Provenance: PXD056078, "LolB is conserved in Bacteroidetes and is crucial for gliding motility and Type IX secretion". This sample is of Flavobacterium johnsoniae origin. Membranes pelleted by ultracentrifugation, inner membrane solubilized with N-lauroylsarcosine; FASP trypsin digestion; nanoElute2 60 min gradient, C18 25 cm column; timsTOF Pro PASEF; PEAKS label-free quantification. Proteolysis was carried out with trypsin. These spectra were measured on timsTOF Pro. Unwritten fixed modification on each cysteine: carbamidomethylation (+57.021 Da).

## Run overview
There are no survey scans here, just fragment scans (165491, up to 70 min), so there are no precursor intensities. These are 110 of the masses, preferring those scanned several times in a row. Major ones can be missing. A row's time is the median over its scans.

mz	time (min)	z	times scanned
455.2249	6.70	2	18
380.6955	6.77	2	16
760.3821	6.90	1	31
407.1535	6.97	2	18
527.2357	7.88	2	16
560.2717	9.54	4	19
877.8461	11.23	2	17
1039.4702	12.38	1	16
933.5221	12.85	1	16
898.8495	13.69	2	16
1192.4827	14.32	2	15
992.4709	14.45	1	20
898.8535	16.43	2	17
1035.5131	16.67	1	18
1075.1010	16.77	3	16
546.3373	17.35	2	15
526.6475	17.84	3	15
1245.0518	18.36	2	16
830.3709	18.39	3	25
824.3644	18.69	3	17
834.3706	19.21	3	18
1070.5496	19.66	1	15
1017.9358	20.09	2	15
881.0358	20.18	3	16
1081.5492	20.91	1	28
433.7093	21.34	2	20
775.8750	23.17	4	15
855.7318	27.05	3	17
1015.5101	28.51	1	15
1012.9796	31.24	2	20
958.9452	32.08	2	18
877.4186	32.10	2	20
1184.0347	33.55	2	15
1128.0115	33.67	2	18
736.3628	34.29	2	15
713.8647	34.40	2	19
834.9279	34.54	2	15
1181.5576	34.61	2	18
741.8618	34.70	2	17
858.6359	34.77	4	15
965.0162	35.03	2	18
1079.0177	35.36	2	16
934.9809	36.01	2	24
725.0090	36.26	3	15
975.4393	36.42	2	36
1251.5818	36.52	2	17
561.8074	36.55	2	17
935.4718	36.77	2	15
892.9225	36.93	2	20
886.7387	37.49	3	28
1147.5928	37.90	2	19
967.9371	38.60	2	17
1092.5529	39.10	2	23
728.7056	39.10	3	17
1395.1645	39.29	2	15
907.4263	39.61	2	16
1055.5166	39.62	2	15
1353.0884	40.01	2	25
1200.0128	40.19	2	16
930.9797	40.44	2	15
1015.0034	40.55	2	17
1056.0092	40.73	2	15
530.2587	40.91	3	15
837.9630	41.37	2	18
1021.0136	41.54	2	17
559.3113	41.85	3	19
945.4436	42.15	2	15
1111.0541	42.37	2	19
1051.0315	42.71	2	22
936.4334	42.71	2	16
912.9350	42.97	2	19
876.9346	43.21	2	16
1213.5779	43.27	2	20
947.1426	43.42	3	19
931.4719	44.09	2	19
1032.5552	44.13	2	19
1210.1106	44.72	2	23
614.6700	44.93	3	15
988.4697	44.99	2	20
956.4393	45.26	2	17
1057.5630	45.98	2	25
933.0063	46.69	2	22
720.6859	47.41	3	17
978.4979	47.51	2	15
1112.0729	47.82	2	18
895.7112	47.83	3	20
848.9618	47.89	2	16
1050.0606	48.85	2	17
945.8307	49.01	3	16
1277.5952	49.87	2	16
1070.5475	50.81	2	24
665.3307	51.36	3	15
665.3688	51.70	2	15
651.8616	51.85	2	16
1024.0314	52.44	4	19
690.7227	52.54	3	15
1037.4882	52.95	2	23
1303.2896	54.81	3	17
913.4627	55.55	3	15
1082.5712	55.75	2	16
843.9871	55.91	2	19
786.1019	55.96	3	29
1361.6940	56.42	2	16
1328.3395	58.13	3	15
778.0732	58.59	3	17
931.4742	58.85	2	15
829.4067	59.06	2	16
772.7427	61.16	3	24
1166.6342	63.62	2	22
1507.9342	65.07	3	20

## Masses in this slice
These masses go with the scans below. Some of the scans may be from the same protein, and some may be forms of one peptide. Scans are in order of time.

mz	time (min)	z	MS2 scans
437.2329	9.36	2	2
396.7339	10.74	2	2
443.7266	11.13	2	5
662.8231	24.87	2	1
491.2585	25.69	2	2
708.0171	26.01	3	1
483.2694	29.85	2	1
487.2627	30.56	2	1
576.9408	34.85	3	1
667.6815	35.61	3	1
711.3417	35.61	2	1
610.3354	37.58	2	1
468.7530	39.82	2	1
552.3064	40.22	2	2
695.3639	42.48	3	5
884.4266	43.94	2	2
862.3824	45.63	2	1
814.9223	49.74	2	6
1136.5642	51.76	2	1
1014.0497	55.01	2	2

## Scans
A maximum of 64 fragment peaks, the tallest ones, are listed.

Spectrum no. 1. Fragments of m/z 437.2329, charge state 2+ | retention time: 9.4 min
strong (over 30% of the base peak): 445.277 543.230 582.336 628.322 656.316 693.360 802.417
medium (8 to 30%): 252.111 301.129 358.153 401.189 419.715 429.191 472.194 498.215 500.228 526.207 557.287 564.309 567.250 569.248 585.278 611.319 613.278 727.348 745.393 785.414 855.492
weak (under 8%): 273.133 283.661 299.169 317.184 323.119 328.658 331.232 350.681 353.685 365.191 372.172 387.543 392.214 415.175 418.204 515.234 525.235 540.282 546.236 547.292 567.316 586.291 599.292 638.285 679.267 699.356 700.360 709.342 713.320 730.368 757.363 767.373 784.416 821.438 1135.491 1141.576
Peak annotations:
ion	m/z
y3	331.232
y4	445.277
y5	582.336
y6	745.393
y7	802.417
b4	429.191
b5	543.230
b6	656.316
b6(2+)	328.658
b7	727.348
b5-NH3	526.207
b7-H2O	709.342
a4	401.189
a5	515.234
a6	628.322
a7	699.356
int(YH-CO)	273.133
int(NLA)	299.169
int(YH)	301.129
int(HNL)	365.191
int(GYHN)	472.194
Call: AGYHNLAK - almost certain

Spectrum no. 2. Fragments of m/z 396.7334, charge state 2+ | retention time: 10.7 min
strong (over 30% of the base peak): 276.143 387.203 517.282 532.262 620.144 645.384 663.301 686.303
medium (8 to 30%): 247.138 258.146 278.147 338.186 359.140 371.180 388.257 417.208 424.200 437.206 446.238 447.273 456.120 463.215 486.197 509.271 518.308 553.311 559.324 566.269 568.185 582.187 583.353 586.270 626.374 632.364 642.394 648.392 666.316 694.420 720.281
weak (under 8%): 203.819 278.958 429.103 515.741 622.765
Peak annotations:
ion	m/z
y6	645.384
b4	446.238
b5	559.324
Call: FNIALSK - less likely

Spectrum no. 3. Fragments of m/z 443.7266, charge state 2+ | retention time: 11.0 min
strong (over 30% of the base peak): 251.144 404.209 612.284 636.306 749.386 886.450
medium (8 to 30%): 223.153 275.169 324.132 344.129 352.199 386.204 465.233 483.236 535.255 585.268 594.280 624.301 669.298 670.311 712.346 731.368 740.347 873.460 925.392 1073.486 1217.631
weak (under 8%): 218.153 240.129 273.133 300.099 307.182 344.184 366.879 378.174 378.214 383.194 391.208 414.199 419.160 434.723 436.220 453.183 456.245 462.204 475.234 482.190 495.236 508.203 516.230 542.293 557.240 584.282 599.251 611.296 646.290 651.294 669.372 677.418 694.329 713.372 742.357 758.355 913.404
Peak annotations:
ion	m/z
y2	218.153
y3	275.169
y4	404.209
y5	535.255
y6	636.306
y7	749.386
b3	352.199
b4	483.236
b5	612.284
b6	669.298
b7	740.347
y4-H2O	386.204
y7-H2O	731.368
b4-H2O	465.233
b5-H2O	594.280
b6-H2O	651.294
a2	223.153
a7	712.346
precursor-H2O(2+)	434.723
precursor	886.450
int(TMEG)	419.160
Call: HLTMEGAK - almost certain

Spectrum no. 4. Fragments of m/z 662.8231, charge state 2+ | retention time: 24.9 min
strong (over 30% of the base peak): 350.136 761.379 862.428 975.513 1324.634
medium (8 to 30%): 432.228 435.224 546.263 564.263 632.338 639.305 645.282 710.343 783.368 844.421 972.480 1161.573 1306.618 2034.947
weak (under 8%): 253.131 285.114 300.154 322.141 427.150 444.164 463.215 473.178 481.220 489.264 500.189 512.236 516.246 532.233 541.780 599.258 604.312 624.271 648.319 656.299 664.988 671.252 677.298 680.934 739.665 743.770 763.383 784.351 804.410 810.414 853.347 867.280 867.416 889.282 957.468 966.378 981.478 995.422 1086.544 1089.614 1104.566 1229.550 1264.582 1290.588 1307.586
Peak annotations:
ion	m/z
y3	432.228
y5	632.338
y6	761.379
y7	862.428
y8	975.513
y9	1104.566
y10	1161.573
b3	350.136
b4	463.215
b5	564.263
y7-H2O	844.421
y9-H2O	1086.544
b5-H2O	546.263
a3	322.141
a4	435.224
precursor	1324.634
int(GEI)	300.154
Call: YGEITESIQER - almost certain

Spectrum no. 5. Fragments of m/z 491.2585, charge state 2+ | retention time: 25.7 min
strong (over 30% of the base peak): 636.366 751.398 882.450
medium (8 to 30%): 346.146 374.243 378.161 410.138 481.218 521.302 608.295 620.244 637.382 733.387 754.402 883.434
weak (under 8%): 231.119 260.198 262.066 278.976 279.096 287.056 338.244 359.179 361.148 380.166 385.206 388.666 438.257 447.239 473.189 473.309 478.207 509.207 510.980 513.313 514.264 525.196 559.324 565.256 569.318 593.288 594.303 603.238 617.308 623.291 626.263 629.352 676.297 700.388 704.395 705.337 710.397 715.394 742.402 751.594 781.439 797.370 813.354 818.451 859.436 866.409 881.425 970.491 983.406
Peak annotations:
ion	m/z
y3	374.243
y4	473.309
y5	636.366
y6	751.398
y7	882.450
b2	231.119
b3	346.146
b4	509.207
y6-H2O	733.387
int(MDY)	410.138
Call: VMDYVINK - almost certain

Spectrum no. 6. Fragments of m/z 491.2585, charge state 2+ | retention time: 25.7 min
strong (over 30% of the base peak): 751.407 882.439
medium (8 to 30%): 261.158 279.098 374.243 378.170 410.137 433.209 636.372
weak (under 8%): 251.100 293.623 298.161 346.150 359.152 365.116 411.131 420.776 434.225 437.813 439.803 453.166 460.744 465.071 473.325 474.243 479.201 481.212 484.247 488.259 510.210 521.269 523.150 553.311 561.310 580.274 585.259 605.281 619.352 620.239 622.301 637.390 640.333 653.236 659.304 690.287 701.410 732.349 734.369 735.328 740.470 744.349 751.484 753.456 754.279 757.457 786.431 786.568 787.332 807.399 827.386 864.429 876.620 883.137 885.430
The same precursor as scan 5 and at about the same time. The peaks in common include that scan's b3, y3, y5, y6 and y7.
Peak annotations:
ion	m/z
y2	261.158
y3	374.243
y5	636.372
y6	751.407
y7	882.439
b3	346.150
y5-NH3	619.352
y6-NH3	734.369
y7-H2O	864.429
y7-NH3(2+)	433.209
int(DY)	279.098
int(DYV)	378.170
Call: VMDYVINK - almost certain

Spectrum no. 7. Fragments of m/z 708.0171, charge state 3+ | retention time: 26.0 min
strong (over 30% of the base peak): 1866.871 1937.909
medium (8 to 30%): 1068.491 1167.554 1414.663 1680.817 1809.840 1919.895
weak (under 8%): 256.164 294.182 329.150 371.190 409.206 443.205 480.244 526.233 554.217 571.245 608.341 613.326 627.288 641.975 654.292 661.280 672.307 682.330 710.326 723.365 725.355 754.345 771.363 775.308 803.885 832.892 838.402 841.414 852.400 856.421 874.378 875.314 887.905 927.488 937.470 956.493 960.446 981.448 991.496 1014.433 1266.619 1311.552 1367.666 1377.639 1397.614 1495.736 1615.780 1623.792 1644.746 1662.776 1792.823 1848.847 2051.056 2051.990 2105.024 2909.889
Peak annotations:
ion	m/z
y2	294.182
y3	409.206
y4	480.244
y5	608.341
y6	723.365
y7	852.400
y8	981.448
y9	1068.491
y10	1167.554
y11	1266.619
y12	1367.666
y13	1495.736
y14	1623.792
y15	1680.817
y16	1809.840
y17	1866.871
y18	1937.909
b3	256.164
b9	856.421
y9-NH3(2+)	526.233
y14-NH3(2+)	803.885
y15-H2O	1662.776
y16-NH3	1792.823
y17-H2O	1848.847
y18-H2O	1919.895
y18-H2O(2+)	960.446
b9-H2O	838.402
b10-H2O	937.470
int(LAGE)	371.190
Call: ALAGEGQQTVVSEEDKADFK - almost certain

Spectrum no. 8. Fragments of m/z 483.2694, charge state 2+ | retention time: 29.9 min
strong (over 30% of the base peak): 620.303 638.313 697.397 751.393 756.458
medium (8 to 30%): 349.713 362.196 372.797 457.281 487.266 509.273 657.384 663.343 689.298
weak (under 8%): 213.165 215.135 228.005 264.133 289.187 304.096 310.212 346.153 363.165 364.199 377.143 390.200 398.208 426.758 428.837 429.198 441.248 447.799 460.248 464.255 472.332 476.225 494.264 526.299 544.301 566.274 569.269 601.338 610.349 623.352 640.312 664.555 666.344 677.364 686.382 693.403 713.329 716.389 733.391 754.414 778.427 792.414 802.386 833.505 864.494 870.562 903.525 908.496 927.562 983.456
Peak annotations:
ion	m/z
y4	509.273
y5	638.313
y6	751.393
y7	864.494
b2	215.135
y5-H2O	620.303
y6-H2O	733.391
b3-H2O	310.212
b7-NH3	802.386
int(FSQ)	363.165
int(IEF)	390.200
Call: TLIEFSQK - highly likely

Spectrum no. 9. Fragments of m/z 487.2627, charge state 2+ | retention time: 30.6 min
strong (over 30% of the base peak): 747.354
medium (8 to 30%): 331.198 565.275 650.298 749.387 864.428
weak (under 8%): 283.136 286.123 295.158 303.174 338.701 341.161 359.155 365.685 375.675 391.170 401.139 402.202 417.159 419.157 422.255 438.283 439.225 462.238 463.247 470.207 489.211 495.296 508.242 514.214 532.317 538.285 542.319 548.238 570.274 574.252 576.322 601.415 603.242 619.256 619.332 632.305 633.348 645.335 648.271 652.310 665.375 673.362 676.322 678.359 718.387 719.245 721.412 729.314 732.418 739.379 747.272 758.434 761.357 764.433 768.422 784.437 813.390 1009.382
Peak annotations:
ion	m/z
y3	331.198
y4	462.238
y6	650.298
y7	747.354
int(PGM)	286.123
int(PGMM)	417.159
int(PGMMP)	514.214
Call: LIPGMMPSK - highly likely

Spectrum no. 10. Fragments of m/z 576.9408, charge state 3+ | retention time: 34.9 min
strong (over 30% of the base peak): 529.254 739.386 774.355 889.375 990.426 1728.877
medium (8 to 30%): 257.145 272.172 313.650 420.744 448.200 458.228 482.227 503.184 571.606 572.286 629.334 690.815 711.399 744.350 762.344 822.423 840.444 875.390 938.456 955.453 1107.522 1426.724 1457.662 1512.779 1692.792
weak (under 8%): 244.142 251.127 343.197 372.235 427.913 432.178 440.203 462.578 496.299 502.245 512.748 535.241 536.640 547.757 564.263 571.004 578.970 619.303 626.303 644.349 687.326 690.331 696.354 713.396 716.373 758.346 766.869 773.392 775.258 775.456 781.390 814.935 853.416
Peak annotations:
ion	m/z
y2	272.172
y4	572.286
y5	687.326
y6	774.355
y7	889.375
y8	990.426
b4	529.254
b5	626.303
b5(2+)	313.650
b6	739.386
b7	840.444
b8	955.453
b12	1457.662
b3-H2O	440.203
b7-H2O	822.423
b9-H2O(2+)	512.748
int(SDNW)	503.184
Call: RWDAPITDSDNWPR - almost certain

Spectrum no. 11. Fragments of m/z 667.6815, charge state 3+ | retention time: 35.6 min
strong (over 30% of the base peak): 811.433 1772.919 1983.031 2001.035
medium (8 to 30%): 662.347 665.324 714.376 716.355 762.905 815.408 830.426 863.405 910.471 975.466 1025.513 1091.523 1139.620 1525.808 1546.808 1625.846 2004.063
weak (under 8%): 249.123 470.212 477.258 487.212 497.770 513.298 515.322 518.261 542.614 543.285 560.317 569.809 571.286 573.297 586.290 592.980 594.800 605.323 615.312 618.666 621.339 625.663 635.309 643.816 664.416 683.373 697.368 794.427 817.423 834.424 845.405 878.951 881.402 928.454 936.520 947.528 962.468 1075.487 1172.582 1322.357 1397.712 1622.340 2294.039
Peak annotations:
ion	m/z
y4	586.290
y5	714.376
y6	811.433
y8	1025.513
y9(2+)	569.809
y12(2+)	762.905
y13	1625.846
y13(3+)	542.614
y14	1772.919
b5	605.323
b7	863.405
b9	1091.523
y5-NH3	697.368
b6-H2O	716.355
b7-H2O	845.405
b10-H2O	1172.582
b11-H2O(2+)	635.309
b12-H2O	1397.712
int(PKEY)	518.261
int(PKEYF)	665.324
Call: EVFTKEELDVPKEYFK - almost certain

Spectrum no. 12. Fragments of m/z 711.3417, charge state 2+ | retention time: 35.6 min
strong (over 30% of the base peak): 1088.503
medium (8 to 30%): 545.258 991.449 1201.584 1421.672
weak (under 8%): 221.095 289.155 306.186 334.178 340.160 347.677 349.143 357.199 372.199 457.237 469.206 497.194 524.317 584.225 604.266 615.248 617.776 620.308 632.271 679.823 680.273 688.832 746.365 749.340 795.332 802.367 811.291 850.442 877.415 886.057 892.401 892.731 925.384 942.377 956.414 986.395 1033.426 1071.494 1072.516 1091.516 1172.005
Peak annotations:
ion	m/z
y3	457.237
y4	620.308
y5	749.340
y6	877.415
y7	991.449
y8	1088.503
y9	1201.584
b2	221.095
b3	334.178
b7	802.367
y8-NH3	1071.494
a3	306.186
precursor	1421.672
int(PNQ)	340.160
int(PNQE)	469.206
int(PNQEYY)	795.332
Call: YGLPNQEYYFK - almost certain

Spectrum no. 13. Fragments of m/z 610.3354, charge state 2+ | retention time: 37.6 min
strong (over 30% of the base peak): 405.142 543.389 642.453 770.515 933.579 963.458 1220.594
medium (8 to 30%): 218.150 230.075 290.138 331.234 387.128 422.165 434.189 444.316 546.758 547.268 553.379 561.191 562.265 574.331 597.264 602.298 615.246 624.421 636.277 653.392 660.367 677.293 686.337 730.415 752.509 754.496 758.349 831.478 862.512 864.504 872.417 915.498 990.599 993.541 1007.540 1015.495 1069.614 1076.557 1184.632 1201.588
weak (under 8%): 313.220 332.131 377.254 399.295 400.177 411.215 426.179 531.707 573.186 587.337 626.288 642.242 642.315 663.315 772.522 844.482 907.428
Peak annotations:
ion	m/z
y2	218.150
y3	331.234
y4	444.316
y5	543.389
y6	642.453
y7	770.515
y8	933.579
y9	990.599
b2	230.075
b6	677.293
y6-NH3(2+)	313.220
y7-NH3(2+)	377.254
b5-NH3	561.191
b7-H2O	758.349
b8-NH3	872.417
Call: DNGYQVVLLAK - almost certain

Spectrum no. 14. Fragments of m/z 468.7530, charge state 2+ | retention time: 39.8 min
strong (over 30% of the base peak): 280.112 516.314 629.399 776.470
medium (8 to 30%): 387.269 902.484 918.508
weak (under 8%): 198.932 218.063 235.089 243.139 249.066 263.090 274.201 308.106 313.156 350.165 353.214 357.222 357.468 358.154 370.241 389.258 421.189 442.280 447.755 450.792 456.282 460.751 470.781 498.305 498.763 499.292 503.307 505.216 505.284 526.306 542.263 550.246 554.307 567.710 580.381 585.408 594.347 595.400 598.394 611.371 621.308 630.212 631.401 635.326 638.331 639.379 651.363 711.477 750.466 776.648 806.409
Peak annotations:
ion	m/z
y3	387.269
y4	516.314
y5	629.399
y6	776.470
b2	308.106
b3	421.189
y3-NH3	370.241
y4-H2O	498.305
y4-NH3	499.292
a2	280.112
Call: CFLELVR - almost certain

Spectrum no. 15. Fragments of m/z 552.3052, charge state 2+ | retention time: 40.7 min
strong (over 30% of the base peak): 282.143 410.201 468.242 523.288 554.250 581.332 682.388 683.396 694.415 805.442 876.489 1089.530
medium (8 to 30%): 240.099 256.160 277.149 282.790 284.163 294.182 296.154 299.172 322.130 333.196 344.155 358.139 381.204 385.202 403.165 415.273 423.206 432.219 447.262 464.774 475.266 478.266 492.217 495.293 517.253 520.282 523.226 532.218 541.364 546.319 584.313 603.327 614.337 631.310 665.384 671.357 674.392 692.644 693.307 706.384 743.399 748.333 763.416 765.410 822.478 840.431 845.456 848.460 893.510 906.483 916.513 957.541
Peak annotations:
ion	m/z
y4	468.242
y5	581.332
y6	694.415
y7	822.478
y8	893.510
y8(2+)	447.262
b3	282.143
b4	410.201
b5	523.288
y7-NH3	805.442
y8-NH3	876.489
a5	495.293
int(VAQ)	299.172
Call: [-17.0265]-QVAQIITYGK - almost certain

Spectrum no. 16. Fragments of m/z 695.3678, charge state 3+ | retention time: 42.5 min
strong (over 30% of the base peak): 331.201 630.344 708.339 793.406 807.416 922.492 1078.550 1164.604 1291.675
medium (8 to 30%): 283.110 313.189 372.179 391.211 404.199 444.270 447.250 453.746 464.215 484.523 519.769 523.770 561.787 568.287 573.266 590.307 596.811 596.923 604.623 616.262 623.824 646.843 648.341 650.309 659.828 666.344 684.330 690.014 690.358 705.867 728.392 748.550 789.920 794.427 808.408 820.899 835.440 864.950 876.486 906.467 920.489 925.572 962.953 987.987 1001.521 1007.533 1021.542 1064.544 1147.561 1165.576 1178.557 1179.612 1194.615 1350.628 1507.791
Peak annotations:
ion	m/z
y3	331.201
y6	630.344
y7	793.406
y8(2+)	453.746
y11	1164.604
y14	1507.791
b4	464.215
b6	708.339
b7	807.416
b8	920.489
b9	1007.533
b10	1064.544
b12	1291.675
b15(2+)	820.899
y3-H2O	313.189
y11-NH3	1147.561
b10-H2O(2+)	523.770
Call: YKGDIMVLSGNLYGEIPSK - almost certain

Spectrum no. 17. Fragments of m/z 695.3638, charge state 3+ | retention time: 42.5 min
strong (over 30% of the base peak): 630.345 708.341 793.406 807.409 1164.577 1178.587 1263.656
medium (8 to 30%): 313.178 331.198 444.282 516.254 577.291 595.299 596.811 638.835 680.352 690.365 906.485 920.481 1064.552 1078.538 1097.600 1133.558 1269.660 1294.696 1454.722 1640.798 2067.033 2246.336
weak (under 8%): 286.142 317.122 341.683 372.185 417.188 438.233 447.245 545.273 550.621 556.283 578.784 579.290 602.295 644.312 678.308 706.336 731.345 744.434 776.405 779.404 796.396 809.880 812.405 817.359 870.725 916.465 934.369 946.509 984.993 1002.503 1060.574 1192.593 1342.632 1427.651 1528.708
Same precursor as scan 16 and at about the same time. The peaks in common include that scan's b6, b7, b8, b10, y3, y6 and y7.
Peak annotations:
ion	m/z
y3	331.198
y4	444.282
y6	630.345
y7	793.406
y8	906.485
y11	1164.577
b5	577.291
b6	708.341
b7	807.409
b8	920.481
b10	1064.552
b11	1178.587
b13	1454.722
b15	1640.798
y13-NH3(2+)	680.352
b15-NH3(2+)	812.405
int(GDI)	286.142
int(LSGN)	372.185
Call: YKGDIMVLSGNLYGEIPSK - almost certain

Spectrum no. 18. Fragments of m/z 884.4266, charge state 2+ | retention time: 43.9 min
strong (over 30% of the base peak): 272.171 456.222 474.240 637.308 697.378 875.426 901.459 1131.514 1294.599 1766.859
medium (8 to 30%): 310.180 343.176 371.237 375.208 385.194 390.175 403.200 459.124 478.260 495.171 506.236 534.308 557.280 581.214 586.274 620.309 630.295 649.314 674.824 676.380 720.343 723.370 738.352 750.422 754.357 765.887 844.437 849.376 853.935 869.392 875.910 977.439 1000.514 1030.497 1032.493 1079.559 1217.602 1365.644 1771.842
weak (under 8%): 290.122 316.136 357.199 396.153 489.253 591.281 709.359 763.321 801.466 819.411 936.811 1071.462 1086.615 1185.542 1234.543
Peak annotations:
ion	m/z
y2	272.171
y3	371.237
y4	534.308
y5	697.378
y6	844.437
y7	901.459
y8	1030.497
y10	1294.599
y11	1365.644
b3	290.122
b4	403.200
b5	474.240
b6	637.308
b7	738.352
b10	1071.462
b11	1234.543
y9-H2O(2+)	557.280
y11-NH3(2+)	674.824
b4-H2O	385.194
b5-H2O	456.222
b7-H2O	720.343
b8-H2O	849.376
a4	375.208
precursor-H2O(2+)	875.426
precursor-NH3(2+)	875.910
Call: MASIAYTEGFYYVPR - almost certain

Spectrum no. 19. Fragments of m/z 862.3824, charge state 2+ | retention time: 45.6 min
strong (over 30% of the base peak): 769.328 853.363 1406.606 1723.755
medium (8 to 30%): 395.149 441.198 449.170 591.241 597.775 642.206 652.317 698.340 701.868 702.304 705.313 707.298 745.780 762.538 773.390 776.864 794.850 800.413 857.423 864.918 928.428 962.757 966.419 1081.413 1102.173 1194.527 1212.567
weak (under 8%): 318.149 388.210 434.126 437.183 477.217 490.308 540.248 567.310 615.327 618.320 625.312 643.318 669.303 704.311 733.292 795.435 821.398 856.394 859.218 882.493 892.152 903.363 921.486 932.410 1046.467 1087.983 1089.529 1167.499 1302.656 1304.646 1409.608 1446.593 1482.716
Peak annotations:
ion	m/z
y5	591.241
y8	966.419
y10	1194.527
y10(2+)	597.775
y12	1406.606
y13(2+)	769.328
b3	318.149
b6	643.318
b6-H2O	625.312
precursor-H2O(2+)	853.363
precursor	1723.755
int(PDID)	441.198
Call: VSMPDIDIDFDDEGR - highly likely

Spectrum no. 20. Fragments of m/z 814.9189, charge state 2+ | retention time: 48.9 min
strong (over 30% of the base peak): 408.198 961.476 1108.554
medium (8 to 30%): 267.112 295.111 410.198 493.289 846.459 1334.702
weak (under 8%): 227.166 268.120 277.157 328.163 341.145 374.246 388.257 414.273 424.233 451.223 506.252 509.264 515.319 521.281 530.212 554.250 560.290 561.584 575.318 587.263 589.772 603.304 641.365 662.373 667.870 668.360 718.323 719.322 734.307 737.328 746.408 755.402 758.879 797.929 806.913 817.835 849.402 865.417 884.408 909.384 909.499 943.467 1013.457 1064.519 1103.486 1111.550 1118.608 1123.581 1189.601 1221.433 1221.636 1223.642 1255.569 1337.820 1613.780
Peak annotations:
ion	m/z
y4	414.273
y5	515.319
y8	846.459
y9	961.476
y10	1108.554
y11	1221.636
y12	1334.702
y12(2+)	667.870
b2	295.111
b3	408.198
b4	521.281
b5	668.360
b7	884.408
b8	1013.457
y9-H2O	943.467
a2	267.112
int(YL)	277.157
int(LIF)	374.246
Call: MYLIFDTETTGLPK - almost certain

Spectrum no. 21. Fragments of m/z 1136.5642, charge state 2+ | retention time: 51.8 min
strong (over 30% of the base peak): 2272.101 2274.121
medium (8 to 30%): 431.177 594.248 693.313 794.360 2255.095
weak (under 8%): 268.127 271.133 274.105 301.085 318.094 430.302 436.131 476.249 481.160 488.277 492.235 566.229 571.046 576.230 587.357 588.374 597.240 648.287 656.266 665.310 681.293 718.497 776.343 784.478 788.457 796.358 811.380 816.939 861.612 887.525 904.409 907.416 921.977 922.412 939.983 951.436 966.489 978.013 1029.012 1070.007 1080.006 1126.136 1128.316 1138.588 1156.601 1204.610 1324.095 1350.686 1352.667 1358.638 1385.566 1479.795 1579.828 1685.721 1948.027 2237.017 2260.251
Peak annotations:
ion	m/z
y4	430.302
y6	588.374
y8	788.457
y9	887.525
y13	1350.686
y18(2+)	978.013
b3	318.094
b4	431.177
b5	594.248
b6	693.313
b7	794.360
b8	922.412
b12	1385.566
b5-H2O	576.230
b7-H2O	776.343
b8-H2O	904.409
precursor	2272.101
int(VTQF)	476.249
Call: DSDLYVTQFDNSVAESAGLLK - highly likely

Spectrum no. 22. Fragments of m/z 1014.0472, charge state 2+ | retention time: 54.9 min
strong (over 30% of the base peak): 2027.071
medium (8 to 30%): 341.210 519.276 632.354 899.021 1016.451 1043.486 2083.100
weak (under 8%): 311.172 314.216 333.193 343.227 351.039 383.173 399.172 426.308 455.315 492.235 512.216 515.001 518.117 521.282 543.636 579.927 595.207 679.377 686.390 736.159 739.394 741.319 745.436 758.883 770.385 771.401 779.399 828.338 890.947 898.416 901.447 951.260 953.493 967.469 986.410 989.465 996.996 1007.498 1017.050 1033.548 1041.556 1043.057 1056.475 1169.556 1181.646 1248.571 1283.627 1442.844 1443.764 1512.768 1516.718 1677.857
Peak annotations:
ion	m/z
y2	333.193
y3	519.276
y4	632.354
y5	745.436
y12	1516.718
y12(2+)	758.883
b9	953.493
b15-NH3	1677.857
Call: ILNIGENQAEEALIWWK - highly likely

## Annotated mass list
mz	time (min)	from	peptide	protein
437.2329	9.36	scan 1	AGYHNLAK	DNA polymerase III subunit alpha (A5FKC9)
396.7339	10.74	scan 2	FNIALSK (only a guess)	DNA polymerase III subunit alpha (A5FKC9), if the peptide is right
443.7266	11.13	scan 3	HLTMEGAK	DNA polymerase III subunit alpha (A5FKC9)
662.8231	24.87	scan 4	YGEITESIQER	DNA polymerase III subunit alpha (A5FKC9)
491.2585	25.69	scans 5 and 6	VMDYVINK	DNA polymerase III subunit alpha (A5FKC9)
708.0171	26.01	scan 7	ALAGEGQQTVVSEEDKADFK	DNA polymerase III subunit alpha (A5FKC9)
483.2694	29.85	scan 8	TLIEFSQK	DNA polymerase III subunit alpha (A5FKC9)
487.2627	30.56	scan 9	LIPGMMPSK	DNA polymerase III subunit alpha (A5FKC9)
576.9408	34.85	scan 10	RWDAPITDSDNWPR	DNA polymerase III subunit alpha (A5FKC9)
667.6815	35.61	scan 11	EVFTKEELDVPKEYFK	DNA polymerase III subunit alpha (A5FKC9)
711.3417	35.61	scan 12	YGLPNQEYYFK	DNA polymerase III subunit alpha (A5FKC9)
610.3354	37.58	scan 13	DNGYQVVLLAK	DNA polymerase III subunit alpha (A5FKC9)
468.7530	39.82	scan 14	CFLELVR	DNA polymerase III subunit alpha (A5FKC9)
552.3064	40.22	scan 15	[-17.0265]-QVAQIITYGK	DNA polymerase III subunit alpha (A5FKC9)
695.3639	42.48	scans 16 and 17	YKGDIMVLSGNLYGEIPSK	DNA polymerase III subunit alpha (A5FKC9)
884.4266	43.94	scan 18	MASIAYTEGFYYVPR	DNA polymerase III subunit alpha (A5FKC9)
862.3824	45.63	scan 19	VSMPDIDIDFDDEGR	DNA polymerase III subunit alpha (A5FKC9)
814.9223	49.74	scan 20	MYLIFDTETTGLPK	DNA polymerase III subunit alpha (A5FKC9)
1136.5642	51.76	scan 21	DSDLYVTQFDNSVAESAGLLK	DNA polymerase III subunit alpha (A5FKC9)
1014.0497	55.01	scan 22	ILNIGENQAEEALIWWK	DNA polymerase III subunit alpha (A5FKC9)

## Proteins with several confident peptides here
- Scans 1, 3, 4, 5, 6, 7, 8, 9, 10, 11, 12, 13, 14, 15, 16, 17, 18, 19, 20, 21 and 22: 19 peptides of DNA polymerase III subunit alpha (Fjoh_1310, A5FKC9). These scans cover residues 1-28, 182-188, 190-205, 238-257, 359-369, 372-394, 403-438, 463-470, 516-526, 592-599, 602-612, 685-699, 702-709, 714-723, 750-758 and 839-859 of its 1510 residues. Scan 2 may belong here too.